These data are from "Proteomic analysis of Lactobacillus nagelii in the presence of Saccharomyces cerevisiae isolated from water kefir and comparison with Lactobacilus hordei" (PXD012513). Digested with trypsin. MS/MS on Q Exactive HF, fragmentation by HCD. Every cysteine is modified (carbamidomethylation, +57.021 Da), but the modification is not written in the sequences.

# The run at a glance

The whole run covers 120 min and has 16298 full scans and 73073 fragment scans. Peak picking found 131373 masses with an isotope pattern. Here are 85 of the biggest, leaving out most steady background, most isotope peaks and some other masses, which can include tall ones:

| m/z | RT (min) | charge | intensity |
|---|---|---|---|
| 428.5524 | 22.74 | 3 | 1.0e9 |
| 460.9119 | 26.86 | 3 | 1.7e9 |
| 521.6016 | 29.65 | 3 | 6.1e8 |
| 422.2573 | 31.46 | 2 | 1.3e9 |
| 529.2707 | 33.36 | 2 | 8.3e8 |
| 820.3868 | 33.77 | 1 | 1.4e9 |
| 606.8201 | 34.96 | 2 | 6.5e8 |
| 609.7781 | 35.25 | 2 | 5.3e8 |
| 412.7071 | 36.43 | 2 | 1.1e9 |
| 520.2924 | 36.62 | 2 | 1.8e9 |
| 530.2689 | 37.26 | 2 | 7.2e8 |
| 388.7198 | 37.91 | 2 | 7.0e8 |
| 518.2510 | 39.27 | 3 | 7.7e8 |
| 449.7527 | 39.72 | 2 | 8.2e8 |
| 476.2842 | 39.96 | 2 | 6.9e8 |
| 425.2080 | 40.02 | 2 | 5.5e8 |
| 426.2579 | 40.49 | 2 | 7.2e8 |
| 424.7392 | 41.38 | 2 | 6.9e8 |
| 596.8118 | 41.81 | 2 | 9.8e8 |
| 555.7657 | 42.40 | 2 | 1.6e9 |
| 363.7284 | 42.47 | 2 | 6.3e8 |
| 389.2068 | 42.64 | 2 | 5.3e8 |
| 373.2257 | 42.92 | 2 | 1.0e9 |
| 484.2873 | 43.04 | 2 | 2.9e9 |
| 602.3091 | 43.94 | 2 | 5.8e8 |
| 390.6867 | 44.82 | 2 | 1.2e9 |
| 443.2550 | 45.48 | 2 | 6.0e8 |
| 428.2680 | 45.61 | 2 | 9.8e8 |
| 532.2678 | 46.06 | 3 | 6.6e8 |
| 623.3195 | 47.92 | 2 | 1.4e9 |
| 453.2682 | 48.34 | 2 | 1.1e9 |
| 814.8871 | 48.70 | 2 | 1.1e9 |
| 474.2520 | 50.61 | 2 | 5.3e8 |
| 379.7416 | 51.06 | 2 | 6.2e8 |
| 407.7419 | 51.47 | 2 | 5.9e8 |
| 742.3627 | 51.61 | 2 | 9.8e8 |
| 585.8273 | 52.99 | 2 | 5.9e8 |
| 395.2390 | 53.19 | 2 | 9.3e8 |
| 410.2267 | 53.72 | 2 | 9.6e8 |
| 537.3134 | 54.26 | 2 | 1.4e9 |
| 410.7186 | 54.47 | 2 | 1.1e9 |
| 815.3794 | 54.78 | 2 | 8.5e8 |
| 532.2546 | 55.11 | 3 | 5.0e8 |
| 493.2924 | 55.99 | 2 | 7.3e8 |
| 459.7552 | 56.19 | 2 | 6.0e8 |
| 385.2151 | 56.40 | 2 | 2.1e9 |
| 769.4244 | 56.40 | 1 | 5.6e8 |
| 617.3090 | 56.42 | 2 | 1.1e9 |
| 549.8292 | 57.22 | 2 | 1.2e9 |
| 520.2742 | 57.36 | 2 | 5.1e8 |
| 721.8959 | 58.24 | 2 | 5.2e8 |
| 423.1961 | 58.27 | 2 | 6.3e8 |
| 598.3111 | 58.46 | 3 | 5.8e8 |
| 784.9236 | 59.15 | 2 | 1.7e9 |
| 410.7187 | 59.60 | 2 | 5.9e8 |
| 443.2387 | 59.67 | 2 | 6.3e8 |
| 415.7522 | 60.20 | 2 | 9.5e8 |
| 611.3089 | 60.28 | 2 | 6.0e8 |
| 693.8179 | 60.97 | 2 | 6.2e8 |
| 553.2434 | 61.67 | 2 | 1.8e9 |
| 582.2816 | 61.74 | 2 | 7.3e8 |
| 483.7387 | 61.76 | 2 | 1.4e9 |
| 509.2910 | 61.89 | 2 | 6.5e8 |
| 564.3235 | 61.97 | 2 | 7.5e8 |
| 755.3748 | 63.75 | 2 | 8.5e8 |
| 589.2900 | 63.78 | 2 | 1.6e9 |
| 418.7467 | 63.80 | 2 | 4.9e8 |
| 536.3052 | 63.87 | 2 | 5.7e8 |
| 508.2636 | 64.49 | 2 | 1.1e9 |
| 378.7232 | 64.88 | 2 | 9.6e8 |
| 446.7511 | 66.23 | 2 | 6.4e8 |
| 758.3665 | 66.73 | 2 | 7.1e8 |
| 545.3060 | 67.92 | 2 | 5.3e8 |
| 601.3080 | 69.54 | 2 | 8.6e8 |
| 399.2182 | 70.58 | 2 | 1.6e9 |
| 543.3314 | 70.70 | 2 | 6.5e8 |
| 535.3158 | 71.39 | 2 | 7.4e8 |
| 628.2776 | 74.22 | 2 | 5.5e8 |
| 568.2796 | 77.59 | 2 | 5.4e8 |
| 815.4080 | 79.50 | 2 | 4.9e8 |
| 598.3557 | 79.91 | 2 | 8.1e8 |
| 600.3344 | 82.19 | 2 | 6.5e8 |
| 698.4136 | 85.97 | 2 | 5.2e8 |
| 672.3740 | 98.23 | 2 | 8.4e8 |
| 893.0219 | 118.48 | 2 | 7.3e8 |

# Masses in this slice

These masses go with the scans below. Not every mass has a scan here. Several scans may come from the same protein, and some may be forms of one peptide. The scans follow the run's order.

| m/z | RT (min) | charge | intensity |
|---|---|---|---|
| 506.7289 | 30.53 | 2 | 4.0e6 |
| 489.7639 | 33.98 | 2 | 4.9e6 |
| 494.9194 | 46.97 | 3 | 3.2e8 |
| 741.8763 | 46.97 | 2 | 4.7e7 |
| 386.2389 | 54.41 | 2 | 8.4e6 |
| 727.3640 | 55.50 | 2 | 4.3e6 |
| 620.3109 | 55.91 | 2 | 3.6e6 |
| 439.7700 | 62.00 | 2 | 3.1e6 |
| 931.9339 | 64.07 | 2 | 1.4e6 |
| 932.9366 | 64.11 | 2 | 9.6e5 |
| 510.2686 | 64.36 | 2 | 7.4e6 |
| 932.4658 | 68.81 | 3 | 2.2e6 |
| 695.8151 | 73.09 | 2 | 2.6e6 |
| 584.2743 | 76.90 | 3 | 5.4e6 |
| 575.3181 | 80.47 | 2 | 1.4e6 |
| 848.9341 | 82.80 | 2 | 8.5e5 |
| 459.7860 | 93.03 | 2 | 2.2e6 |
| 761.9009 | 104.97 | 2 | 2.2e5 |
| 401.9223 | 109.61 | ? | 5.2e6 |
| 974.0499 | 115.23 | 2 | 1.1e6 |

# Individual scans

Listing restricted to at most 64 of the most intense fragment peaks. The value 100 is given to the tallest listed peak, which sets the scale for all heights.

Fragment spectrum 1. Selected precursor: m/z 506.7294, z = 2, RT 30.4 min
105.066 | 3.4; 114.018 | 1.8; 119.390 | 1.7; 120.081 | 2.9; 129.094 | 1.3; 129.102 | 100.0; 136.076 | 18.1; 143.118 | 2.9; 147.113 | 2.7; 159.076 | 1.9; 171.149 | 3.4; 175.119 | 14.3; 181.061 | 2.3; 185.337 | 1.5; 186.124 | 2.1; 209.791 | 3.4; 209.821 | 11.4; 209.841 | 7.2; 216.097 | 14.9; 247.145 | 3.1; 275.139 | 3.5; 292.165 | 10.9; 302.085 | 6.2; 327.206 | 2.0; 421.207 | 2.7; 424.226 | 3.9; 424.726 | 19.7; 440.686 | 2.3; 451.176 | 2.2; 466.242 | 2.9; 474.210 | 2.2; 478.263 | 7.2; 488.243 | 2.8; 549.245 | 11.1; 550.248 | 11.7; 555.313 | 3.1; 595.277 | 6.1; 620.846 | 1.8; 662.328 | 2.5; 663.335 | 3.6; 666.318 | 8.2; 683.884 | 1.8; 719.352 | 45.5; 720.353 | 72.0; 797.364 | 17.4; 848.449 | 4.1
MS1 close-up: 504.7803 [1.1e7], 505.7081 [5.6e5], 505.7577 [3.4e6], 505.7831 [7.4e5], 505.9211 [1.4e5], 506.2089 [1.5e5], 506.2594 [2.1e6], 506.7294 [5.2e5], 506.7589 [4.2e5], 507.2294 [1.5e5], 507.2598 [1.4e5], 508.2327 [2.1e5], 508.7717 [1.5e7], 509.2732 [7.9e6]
Marked peaks:
- imm(Y), 136.08
- y1+, 175.12
- b2+, 216.10
- y4+, 466.24
- y5+, 595.28
- y6+, 666.32
- y7+, 797.36
ID: SQMAEGYAR
Est. probability: 0.99
From: Arsenate reductase (Thioredoxin) (BSQ49_04250, A0A3S6QNN1, Liquorilactobacillus hordei)

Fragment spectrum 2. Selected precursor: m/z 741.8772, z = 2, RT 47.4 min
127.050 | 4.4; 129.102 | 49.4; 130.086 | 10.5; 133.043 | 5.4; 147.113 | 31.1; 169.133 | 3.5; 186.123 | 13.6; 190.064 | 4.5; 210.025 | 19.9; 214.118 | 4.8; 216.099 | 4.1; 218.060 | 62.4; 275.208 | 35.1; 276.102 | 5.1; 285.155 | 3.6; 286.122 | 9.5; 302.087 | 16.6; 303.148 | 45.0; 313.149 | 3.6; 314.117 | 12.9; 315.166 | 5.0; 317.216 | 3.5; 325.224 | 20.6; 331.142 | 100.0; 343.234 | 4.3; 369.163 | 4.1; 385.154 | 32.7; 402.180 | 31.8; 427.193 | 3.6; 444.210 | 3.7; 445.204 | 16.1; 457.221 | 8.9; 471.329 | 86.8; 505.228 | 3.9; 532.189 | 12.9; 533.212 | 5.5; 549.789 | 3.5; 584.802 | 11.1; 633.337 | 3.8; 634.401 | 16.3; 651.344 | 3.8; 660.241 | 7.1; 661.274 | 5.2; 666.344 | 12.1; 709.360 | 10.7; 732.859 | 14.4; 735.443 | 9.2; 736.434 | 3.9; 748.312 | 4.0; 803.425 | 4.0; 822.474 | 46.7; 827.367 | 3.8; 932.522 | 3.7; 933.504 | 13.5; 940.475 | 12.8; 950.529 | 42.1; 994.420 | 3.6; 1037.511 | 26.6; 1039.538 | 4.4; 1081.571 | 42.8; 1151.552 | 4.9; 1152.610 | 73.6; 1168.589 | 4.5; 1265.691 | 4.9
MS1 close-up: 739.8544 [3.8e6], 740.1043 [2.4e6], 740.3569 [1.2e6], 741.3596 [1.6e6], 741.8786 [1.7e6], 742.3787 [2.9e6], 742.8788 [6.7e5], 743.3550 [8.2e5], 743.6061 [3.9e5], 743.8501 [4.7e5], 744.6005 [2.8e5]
Marked peaks:
- y1-H2O+, 129.10
- y1-NH3+, 130.09
- y1+, 147.11
- b3+, 216.10
- b4+, 315.17
- y3+, 317.22
- b5+, 444.21
- y11++, 584.80
- y8+, 803.43
- y9+, 940.48
- y10+, 1039.54
- y11-NH3+, 1151.55
- y11+, 1168.59
ID: SAGVEVHGLNSDAVK
Est. probability: 0.90
From: Arsenate reductase (Thioredoxin) (BSQ49_04250, A0A3S6QNN1, Liquorilactobacillus hordei)

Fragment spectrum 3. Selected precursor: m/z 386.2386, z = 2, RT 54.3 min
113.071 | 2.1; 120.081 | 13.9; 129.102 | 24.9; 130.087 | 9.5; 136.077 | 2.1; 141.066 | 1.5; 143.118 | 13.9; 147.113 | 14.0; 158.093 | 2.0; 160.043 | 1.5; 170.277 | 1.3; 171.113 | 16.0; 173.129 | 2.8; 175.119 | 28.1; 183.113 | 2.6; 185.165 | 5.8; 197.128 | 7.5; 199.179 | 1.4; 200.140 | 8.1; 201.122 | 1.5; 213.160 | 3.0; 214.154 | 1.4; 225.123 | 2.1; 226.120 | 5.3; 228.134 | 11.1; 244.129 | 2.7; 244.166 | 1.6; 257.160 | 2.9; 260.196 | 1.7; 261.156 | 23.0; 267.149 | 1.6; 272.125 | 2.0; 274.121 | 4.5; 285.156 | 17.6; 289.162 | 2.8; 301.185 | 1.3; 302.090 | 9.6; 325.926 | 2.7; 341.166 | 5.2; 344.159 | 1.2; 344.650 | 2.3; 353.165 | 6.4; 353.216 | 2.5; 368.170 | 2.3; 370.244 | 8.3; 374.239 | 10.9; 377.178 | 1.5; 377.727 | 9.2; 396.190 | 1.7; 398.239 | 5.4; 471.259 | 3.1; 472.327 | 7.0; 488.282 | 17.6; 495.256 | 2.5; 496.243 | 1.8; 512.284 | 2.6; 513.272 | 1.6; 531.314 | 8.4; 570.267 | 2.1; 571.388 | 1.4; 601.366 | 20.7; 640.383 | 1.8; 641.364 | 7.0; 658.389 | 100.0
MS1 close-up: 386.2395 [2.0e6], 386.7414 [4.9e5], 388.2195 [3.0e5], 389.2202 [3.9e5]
Marked peaks:
- y1-H2O+, 129.10
- y1-NH3+, 130.09
- a2+, 143.12
- y1+, 147.11
- b2+, 171.11
- internal-LN-CO, 200.14
- internal-LN, 228.13
- y2-NH3+, 244.13
- y2+, 261.16
- internal-GLN, 285.16
- y5++, 301.19
- a4+, 370.24
- y3+, 374.24
- parent-NH3++, 377.73
- b4+, 398.24
- y4-NH3+, 471.26
- y4+, 488.28
- y5+, 601.37
- y6-NH3+, 641.36
- y6+, 658.39
ID: IGLNLNK
Est. probability: 0.99
From: DUF2140 domain-containing protein (BSQ49_06320, A0A3Q8CKB5, Liquorilactobacillus hordei)

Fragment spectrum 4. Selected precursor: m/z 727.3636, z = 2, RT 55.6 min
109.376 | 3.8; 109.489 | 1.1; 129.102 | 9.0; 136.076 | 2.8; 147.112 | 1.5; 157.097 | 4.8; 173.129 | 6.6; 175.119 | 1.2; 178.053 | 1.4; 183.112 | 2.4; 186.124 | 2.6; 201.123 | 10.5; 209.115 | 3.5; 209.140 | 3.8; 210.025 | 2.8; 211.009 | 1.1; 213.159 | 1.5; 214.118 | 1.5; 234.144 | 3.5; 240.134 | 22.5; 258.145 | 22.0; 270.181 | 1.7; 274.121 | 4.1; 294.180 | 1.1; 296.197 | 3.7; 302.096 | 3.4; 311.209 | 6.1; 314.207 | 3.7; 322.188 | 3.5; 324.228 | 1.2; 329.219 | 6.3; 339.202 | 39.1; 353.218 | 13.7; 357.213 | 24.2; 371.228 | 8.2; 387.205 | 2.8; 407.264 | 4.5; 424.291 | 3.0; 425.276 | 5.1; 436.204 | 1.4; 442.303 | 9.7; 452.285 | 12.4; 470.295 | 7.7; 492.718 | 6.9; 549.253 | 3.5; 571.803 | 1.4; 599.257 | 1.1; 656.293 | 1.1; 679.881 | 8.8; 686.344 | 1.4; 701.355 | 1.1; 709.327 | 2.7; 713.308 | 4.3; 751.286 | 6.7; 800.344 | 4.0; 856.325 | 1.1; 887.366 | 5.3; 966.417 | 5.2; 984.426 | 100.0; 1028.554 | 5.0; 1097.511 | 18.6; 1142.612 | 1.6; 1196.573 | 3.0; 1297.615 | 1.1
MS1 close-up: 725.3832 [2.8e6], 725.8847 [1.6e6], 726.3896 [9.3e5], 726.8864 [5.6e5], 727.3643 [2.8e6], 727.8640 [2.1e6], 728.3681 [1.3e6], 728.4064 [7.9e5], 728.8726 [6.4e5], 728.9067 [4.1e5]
Marked peaks:
- a2+, 129.10
- imm(Y), 136.08
- y1+, 147.11
- b2+, 157.10
- internal-VT-CO, 173.13
- internal-VT-H2O, 183.11
- internal-VT, 201.12
- internal-VL, 213.16
- y2+, 234.14
- b3-H2O+, 240.13
- b3+, 258.15
- internal-TVL-H2O, 296.20
- internal-TVL, 314.21
- a4+, 329.22
- b4-H2O+, 339.20
- b4+, 357.21
- y4+, 436.20
- a5+, 442.30
- b5-H2O+, 452.29
- b5+, 470.30
- y10++, 492.72
- y11++, 549.25
- y5+, 599.26
- y6+, 656.29
- y7+, 713.31
- y8+, 800.34
- y9+, 887.37
- y10-H2O+, 966.42
- y10+, 984.43
- y11+, 1097.51
- y12+, 1196.57
- y13+, 1297.62
ID: GVTVLPSSGGYSDSK
Est. probability: 0.99
From: DUF2179 domain-containing protein (BSQ49_04730, A0A3Q8C984, Liquorilactobacillus hordei)

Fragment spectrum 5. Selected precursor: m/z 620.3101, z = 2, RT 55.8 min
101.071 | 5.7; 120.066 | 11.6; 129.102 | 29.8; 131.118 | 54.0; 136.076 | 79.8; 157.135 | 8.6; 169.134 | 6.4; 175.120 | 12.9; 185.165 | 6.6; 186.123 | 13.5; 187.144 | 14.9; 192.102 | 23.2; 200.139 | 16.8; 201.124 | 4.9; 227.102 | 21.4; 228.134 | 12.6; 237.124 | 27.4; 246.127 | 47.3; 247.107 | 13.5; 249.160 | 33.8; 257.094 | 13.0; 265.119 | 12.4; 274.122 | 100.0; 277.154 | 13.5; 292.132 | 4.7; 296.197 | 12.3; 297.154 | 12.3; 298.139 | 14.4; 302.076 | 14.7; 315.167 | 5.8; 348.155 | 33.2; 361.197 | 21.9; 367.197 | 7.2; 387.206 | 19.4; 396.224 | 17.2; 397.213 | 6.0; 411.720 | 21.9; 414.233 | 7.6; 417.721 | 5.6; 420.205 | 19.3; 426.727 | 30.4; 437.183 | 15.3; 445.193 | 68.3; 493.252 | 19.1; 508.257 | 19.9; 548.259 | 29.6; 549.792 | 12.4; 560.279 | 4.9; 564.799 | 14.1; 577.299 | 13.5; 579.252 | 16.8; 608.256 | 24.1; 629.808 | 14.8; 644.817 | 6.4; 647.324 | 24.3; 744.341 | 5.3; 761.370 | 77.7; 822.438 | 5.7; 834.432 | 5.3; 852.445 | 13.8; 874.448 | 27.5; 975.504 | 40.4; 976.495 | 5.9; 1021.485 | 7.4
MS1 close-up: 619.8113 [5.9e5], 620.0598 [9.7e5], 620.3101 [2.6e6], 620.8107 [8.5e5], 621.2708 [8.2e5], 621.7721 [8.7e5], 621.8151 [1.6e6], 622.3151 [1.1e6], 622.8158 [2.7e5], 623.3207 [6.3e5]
Marked peaks:
- imm(Q), 101.07
- imm(Y), 136.08
- y1+, 175.12
- a2+, 237.12
- b2-H2O+, 247.11
- b2+, 265.12
- b3-H2O+, 348.16
- y3+, 420.21
- y4+, 548.26
- y5+, 647.32
- y6-NH3+, 744.34
- y6+, 761.37
- y7+, 874.45
- y8+, 975.50
ID: YTTINVQMNR
Est. probability: 0.99
From: DUF2140 domain-containing protein (BSQ49_06320, A0A3Q8CKB5, Liquorilactobacillus hordei)

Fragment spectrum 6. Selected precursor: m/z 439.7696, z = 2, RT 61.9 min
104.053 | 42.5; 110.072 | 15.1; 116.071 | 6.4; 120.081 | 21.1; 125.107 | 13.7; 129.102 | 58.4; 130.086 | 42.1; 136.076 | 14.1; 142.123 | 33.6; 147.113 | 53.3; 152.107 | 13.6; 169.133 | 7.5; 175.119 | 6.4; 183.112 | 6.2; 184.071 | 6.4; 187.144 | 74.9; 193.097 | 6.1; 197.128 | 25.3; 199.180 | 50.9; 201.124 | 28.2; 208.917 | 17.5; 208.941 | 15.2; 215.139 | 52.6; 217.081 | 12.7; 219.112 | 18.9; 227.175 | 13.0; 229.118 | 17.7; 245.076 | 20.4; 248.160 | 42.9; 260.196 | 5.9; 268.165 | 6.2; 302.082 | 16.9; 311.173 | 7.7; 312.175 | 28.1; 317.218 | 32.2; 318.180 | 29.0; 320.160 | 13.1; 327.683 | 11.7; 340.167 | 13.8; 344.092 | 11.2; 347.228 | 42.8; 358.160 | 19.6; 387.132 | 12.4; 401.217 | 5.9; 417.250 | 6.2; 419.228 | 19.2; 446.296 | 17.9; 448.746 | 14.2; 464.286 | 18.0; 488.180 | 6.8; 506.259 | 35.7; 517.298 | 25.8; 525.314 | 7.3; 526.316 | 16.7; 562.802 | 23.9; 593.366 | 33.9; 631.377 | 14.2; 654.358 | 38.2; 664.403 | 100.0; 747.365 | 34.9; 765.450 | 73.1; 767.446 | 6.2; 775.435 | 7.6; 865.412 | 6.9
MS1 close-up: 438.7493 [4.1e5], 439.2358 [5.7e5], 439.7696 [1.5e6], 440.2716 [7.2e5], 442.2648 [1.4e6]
Marked peaks:
- imm(F), 120.08
- y1-H2O+, 129.10
- y1-NH3+, 130.09
- y1+, 147.11
- internal-VT-H2O, 183.11
- a2+, 187.14
- b2-H2O+, 197.13
- internal-VT, 201.12
- b2+, 215.14
- internal-AF, 219.11
- y2+, 248.16
- b3-H2O+, 268.17
- internal-AFV, 318.18
- internal-TAF, 320.16
- y3+, 347.23
- internal-AFVV, 417.25
- internal-TAFV, 419.23
- y4+, 446.30
- y5+, 593.37
- b6+, 631.38
- y6+, 664.40
- y7+, 765.45
ID: LTAFVVTK
Est. probability: 0.99
From: DUF2179 domain-containing protein (BSQ49_04730, A0A3Q8C984, Liquorilactobacillus hordei)

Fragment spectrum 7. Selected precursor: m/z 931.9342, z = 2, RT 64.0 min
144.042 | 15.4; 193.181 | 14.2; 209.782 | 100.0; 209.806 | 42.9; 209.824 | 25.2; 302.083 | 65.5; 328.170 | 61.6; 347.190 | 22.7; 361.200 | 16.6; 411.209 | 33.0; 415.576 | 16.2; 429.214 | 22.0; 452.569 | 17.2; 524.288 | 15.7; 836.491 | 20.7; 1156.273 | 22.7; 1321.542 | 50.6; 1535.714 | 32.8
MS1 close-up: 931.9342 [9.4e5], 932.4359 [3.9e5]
Marked peaks:
- b3+, 328.17
- y3+, 347.19
- b4-H2O+, 411.21
- b4+, 429.21
- b5-H2O+, 524.29
- y14+, 1535.71
ID: MPVTIENDSNCAALAEK
Est. probability: 0.60
From: Transcriptional regulator (BSQ49_09665, A0A3S6QW18, Liquorilactobacillus hordei), if the peptide is right

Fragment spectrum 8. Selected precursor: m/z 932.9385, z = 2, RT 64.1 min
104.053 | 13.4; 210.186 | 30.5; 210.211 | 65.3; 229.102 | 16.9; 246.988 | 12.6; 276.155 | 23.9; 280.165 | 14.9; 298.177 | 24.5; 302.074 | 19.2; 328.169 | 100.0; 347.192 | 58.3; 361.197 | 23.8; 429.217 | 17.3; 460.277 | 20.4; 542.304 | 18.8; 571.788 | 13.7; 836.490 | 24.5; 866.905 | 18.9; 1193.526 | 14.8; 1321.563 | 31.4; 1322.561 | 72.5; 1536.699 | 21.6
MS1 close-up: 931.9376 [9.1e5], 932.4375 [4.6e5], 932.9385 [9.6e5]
Marked peaks:
- imm(M), 104.05
- b2+, 229.10
- y2+, 276.16
- internal-PVT-H2O, 280.17
- internal-PVT, 298.18
- b3+, 328.17
- y3+, 347.19
- b4+, 429.22
- y4+, 460.28
- b5+, 542.30
- y16++, 866.91
- y11+, 1193.53
- y12+, 1322.56
- y14+, 1536.70
ID: MPVTIEN[Deamidated]DSNCAALAEK with an M+1 precursor
Est. probability: 0.35
Could also be: MPVTIENDSN[Deamidated]CAALAEK with an M+1 precursor 0.30; MPVTIENDSNCAALAEK with an M+2 precursor 0.20
A deamidated peptide is hard to tell from a heavier isotope of the unmodified one.
From: Transcriptional regulator (BSQ49_09665, A0A3S6QW18, Liquorilactobacillus hordei)

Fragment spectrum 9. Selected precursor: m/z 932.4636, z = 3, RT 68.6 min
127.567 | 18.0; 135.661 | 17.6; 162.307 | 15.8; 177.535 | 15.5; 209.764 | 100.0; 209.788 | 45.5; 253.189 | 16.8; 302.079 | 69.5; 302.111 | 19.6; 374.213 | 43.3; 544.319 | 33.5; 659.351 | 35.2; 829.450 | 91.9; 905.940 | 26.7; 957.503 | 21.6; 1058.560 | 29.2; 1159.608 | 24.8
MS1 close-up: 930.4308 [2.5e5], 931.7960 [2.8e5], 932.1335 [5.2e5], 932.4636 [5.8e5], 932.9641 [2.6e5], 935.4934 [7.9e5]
Marked peaks: none
ID: not identified

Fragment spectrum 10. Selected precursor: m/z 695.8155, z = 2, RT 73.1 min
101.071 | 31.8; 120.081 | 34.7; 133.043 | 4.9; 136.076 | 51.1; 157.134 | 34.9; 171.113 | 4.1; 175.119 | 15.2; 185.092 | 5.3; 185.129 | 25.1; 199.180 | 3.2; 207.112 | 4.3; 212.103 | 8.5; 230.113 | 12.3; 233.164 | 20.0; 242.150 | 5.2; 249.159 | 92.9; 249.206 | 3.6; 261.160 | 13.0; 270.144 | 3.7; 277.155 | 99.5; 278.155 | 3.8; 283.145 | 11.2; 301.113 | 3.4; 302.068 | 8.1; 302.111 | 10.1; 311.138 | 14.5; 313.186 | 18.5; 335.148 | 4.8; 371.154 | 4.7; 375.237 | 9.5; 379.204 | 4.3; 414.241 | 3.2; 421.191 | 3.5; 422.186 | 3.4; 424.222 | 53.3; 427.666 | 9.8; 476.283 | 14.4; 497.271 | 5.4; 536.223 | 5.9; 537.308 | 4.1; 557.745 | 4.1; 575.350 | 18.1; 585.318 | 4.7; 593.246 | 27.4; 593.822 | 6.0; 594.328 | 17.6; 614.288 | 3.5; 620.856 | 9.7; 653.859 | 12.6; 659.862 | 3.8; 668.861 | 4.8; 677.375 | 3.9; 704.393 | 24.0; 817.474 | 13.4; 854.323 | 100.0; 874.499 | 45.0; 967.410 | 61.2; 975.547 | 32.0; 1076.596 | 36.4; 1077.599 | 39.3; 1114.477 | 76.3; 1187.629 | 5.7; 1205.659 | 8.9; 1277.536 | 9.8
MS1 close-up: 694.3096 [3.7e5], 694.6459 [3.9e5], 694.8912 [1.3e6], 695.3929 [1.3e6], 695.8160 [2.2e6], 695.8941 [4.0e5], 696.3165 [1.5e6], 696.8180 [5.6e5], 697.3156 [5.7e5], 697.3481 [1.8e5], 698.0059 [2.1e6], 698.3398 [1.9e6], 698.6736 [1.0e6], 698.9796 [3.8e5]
Marked peaks:
- imm(F), 120.08
- imm(C(cam)), 133.04
- imm(Y), 136.08
- y1+, 175.12
- internal-FL-CO, 233.16
- a2+, 249.16
- internal-FL, 261.16
- b2+, 277.16
- internal-YF-CO, 283.15
- internal-YF, 311.14
- y2+, 335.15
- internal-FLC, 421.19
- y3+, 422.19
- b3+, 424.22
- y7++, 427.67
- y4+, 536.22
- b4+, 537.31
- y9++, 557.75
- y5+, 593.25
- y7+, 854.32
- y8+, 967.41
- y9+, 1114.48
- y10+, 1277.54
ID: IYFLCTGNSCR
Est. probability: 0.99
From: Arsenate reductase (Thioredoxin) (BSQ49_04250, A0A3S6QNN1, Liquorilactobacillus hordei)
Likely co-fragmented peptide: ALQTTGLEVTSIR, charge 2, m/z 694.89; its peaks: b2+ 185.13, b3+ 313.19, y3+ 375.24, y4+ 476.28, y5+ 575.35, y6+ 704.39, y7+ 817.47, y8+ 874.50, y9+ 975.55, y10+ 1076.60

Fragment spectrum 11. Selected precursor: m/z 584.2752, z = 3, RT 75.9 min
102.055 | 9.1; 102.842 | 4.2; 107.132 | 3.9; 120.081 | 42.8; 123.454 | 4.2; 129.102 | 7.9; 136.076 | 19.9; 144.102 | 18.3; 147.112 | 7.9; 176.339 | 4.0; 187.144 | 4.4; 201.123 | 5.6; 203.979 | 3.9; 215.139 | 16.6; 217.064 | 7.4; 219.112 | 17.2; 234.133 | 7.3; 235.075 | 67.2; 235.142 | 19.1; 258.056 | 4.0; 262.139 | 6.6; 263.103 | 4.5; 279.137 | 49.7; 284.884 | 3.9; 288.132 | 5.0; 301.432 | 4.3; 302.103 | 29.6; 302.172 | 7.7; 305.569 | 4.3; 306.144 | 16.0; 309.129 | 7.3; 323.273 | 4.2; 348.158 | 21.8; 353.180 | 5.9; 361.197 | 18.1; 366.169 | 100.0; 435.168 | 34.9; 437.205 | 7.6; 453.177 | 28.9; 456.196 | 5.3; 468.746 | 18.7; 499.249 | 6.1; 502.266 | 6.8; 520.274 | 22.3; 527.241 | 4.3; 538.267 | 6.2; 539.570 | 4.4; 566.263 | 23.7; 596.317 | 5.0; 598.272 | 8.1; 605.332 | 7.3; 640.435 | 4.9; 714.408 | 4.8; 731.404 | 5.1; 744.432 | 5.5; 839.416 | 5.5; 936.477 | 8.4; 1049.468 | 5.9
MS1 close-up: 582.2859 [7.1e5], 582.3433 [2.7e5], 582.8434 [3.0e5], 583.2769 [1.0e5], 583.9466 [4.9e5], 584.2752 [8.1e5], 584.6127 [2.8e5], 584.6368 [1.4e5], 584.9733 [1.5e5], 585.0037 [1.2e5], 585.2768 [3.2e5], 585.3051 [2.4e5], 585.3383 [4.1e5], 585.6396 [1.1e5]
Marked peaks:
- imm(E), 102.06
- imm(F), 120.08
- y1-H2O+, 129.10
- y1+, 147.11
- y2+, 262.14
- b3+, 309.13
- b4+, 456.20
- y8++, 468.75
- b5+, 527.24
- b6+, 598.27
- y5+, 605.33
- y8+, 936.48
ID: GNHFAASEPSFMIVDK with an M+1 precursor
Est. probability: 0.80
From: Transcriptional regulator (BSQ49_09665, A0A3S6QW18, Liquorilactobacillus hordei), if the peptide is right

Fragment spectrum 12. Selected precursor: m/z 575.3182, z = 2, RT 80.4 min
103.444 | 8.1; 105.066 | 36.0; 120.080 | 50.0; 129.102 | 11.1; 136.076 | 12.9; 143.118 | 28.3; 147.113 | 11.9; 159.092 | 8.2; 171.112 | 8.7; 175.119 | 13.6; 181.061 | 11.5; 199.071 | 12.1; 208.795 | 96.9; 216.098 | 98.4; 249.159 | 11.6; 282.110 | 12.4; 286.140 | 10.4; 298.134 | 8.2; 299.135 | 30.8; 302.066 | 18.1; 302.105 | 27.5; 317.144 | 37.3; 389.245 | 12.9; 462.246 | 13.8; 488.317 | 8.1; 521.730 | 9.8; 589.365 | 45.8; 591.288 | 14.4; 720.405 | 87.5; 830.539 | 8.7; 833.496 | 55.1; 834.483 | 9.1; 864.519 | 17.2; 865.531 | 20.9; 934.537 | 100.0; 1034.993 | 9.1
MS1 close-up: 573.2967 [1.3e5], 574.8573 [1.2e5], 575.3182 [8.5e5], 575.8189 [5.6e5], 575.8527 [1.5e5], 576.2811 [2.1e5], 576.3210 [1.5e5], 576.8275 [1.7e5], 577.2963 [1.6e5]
Marked peaks:
- y1+, 175.12
- b2-NH3+, 199.07
- b2+, 216.10
- b3-H2O+, 299.14
- b3+, 317.14
- y3+, 389.25
- y4+, 488.32
- y5+, 589.37
- y6+, 720.41
- y7+, 833.50
- y8+, 934.54
ID: SQTLMTVLTR
Est. probability: 0.99
From: DUF2179 domain-containing protein (BSQ49_04730, A0A3Q8C984, Liquorilactobacillus hordei)

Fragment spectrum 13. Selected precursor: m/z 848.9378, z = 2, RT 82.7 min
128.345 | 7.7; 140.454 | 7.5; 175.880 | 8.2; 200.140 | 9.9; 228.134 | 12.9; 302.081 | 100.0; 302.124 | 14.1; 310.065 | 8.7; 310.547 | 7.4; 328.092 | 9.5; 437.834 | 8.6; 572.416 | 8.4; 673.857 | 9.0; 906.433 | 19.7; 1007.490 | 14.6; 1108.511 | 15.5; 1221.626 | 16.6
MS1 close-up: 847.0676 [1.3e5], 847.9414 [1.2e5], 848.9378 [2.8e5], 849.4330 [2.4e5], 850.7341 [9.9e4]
Marked peaks:
- a2+, 200.14
- b2+, 228.13
- y8+, 906.43
- y9+, 1007.49
- y10+, 1108.51
- y11+, 1221.63
ID: VQTFLTTPSMSEVTR
Est. probability: 0.90
From: DNA replication and repair protein RecF (recF, A0A3S6QLJ5, Liquorilactobacillus hordei)

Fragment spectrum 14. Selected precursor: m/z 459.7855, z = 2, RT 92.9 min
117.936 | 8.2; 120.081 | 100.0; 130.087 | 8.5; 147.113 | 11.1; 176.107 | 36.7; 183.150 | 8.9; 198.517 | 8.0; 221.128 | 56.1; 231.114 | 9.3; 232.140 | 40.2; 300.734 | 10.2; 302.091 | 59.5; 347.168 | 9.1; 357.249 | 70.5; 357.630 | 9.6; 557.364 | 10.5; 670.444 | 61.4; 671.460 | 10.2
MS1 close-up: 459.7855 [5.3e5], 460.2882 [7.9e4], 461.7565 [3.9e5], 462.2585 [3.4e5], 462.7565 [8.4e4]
Marked peaks:
- imm(F), 120.08
- y1-NH3+, 130.09
- y1+, 147.11
- a2+, 221.13
- b2-H2O+, 231.11
- y3+, 357.25
- y5+, 557.36
- y6+, 670.44
ID: FTLSIPLK
Est. probability: 0.95
From: DUF2140 domain-containing protein (BSQ49_06320, A0A3Q8CKB5, Liquorilactobacillus hordei)

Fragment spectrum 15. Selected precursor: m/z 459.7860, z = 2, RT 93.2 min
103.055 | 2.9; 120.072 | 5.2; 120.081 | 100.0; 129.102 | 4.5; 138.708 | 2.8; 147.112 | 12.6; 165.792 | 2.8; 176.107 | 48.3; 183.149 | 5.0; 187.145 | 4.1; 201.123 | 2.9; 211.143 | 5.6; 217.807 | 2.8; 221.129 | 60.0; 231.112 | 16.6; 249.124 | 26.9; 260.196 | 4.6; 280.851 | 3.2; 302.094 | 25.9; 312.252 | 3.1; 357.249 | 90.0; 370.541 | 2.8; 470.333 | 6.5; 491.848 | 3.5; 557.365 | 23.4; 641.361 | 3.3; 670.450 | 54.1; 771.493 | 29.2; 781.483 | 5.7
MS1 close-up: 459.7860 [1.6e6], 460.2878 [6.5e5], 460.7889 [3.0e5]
Same precursor as scan 14 and at about the same time. Recurring here: scan 14's y1+, y3+, y5+ and y6+.
Marked peaks:
- imm(F), 120.08
- y1-H2O+, 129.10
- y1+, 147.11
- internal-IP-CO, 183.15
- internal-LS, 201.12
- internal-IP, 211.14
- a2+, 221.13
- b2-H2O+, 231.11
- b2+, 249.12
- y2+, 260.20
- y3+, 357.25
- y4+, 470.33
- y5+, 557.37
- b6-H2O+, 641.36
- y6+, 670.45
- y7+, 771.49
ID: FTLSIPLK
Est. probability: 0.99
From: DUF2140 domain-containing protein (BSQ49_06320, A0A3Q8CKB5, Liquorilactobacillus hordei)

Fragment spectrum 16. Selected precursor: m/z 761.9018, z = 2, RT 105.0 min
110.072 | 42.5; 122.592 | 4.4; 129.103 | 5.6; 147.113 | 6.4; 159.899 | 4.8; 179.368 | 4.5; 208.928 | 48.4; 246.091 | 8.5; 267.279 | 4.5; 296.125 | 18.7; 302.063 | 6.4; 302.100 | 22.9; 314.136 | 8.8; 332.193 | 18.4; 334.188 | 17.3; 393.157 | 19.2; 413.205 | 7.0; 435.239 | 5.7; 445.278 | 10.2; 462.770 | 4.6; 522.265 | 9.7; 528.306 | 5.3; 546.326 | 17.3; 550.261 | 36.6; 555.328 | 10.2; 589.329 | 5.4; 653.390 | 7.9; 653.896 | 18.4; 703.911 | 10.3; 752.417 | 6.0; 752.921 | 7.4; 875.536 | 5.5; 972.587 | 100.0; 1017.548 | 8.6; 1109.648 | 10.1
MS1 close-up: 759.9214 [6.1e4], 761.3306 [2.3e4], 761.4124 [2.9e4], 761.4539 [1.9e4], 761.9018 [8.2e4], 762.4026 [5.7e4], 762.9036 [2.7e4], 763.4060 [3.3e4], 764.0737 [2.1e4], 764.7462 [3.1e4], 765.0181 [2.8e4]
Marked peaks:
- y1-H2O+, 129.10
- y1+, 147.11
- b2+, 246.09
- b3+, 393.16
- y6+, 589.33
- y10+, 1017.55
ID: MNFLSIDIGGTNLK
Est. probability: 0.75
From: Transcriptional regulator (BSQ49_09665, A0A3S6QW18, Liquorilactobacillus hordei), if the peptide is right

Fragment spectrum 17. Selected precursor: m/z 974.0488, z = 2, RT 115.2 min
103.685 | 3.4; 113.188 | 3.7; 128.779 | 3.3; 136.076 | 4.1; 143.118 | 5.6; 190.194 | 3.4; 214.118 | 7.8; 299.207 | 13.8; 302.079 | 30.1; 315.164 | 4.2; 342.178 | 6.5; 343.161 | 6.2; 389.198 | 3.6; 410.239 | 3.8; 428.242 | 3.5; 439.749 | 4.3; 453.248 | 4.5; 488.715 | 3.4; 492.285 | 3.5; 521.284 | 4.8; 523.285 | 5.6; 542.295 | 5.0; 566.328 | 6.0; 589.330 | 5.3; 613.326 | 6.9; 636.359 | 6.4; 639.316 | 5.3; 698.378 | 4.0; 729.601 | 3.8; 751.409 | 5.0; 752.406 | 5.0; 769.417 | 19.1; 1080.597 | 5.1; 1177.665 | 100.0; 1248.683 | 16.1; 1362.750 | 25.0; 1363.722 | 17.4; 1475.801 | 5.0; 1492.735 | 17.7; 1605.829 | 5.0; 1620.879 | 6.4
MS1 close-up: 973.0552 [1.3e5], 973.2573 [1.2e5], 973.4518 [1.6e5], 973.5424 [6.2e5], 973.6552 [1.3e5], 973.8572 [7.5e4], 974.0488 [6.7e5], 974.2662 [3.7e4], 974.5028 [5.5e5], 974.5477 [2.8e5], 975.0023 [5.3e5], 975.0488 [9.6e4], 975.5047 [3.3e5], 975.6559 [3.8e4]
Marked peaks:
- imm(Y), 136.08
- b3+, 214.12
- internal-SLN, 315.16
- b6-H2O+, 453.25
- y4+, 523.29
- internal-PPSFI, 542.30
- b7-H2O+, 566.33
- y10++, 589.33
- y5+, 636.36
- b8+, 698.38
- b9-H2O+, 751.41
- b9-NH3+, 752.41
- b9+, 769.42
- y9+, 1080.60
- y10+, 1177.67
- y11+, 1248.68
- y12+, 1362.75
- y13+, 1475.80
ID: GVGIGSLNAPPSFILNYVK with an M+1 precursor
Est. probability: 0.90
From: DUF2140 domain-containing protein (BSQ49_06320, A0A3Q8CKB5, Liquorilactobacillus hordei)

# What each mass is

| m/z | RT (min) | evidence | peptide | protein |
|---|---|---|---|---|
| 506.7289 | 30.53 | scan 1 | SQMAEGYAR | Arsenate reductase (Thioredoxin) (A0A3S6QNN1) |
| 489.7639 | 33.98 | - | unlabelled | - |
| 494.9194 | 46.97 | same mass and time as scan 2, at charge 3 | SAGVEVHGLNSDAVK | Arsenate reductase (Thioredoxin) (A0A3S6QNN1) |
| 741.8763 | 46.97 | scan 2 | SAGVEVHGLNSDAVK | Arsenate reductase (Thioredoxin) (A0A3S6QNN1) |
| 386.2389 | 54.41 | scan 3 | IGLNLNK | DUF2140 domain-containing protein (A0A3Q8CKB5) |
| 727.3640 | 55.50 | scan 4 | GVTVLPSSGGYSDSK | DUF2179 domain-containing protein (A0A3Q8C984) |
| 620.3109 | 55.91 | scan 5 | YTTINVQMNR | DUF2140 domain-containing protein (A0A3Q8CKB5) |
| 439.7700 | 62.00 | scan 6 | LTAFVVTK | DUF2179 domain-containing protein (A0A3Q8C984) |
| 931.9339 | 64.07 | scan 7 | MPVTIENDSNCAALAEK (uncertain) | Transcriptional regulator (A0A3S6QW18), if the peptide is right |
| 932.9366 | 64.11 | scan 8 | MPVTIEN[Deamidated]DSNCAALAEK with an M+1 precursor (uncertain) | Transcriptional regulator (A0A3S6QW18) |
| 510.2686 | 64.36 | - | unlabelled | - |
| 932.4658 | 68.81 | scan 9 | unlabelled | - |
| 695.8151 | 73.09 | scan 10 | IYFLCTGNSCR | Arsenate reductase (Thioredoxin) (A0A3S6QNN1) |
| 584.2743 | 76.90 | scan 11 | GNHFAASEPSFMIVDK with an M+1 precursor (uncertain) | Transcriptional regulator (A0A3S6QW18), if the peptide is right |
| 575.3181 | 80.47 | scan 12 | SQTLMTVLTR | DUF2179 domain-containing protein (A0A3Q8C984) |
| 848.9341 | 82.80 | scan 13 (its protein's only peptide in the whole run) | VQTFLTTPSMSEVTR | recF (rests on one peptide) |
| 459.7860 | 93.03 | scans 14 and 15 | FTLSIPLK | DUF2140 domain-containing protein (A0A3Q8CKB5) |
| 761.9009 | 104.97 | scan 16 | MNFLSIDIGGTNLK (uncertain) | Transcriptional regulator (A0A3S6QW18), if the peptide is right |
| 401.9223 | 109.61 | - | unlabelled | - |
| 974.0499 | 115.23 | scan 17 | GVGIGSLNAPPSFILNYVK with an M+1 precursor | DUF2140 domain-containing protein (A0A3Q8CKB5) |

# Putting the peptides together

- Scans 1, 2 and 10: 3 peptides of Arsenate reductase (Thioredoxin) (BSQ49_04250, A0A3S6QNN1, Liquorilactobacillus hordei). These scans cover residues 4-23 and 35-49 of its 134 residues.
- Scans 3, 5, 14, 15 and 17: 4 peptides of DUF2140 domain-containing protein (BSQ49_06320, A0A3Q8CKB5, Liquorilactobacillus hordei). These scans cover residues 61-70, 135-153, 171-177 and 200-207 of its 207 residues.
- Scans 4, 6 and 12: 3 peptides of DUF2179 domain-containing protein (BSQ49_04730, A0A3Q8C984, Liquorilactobacillus hordei). These scans cover residues 203-210 and 226-250 of its 296 residues.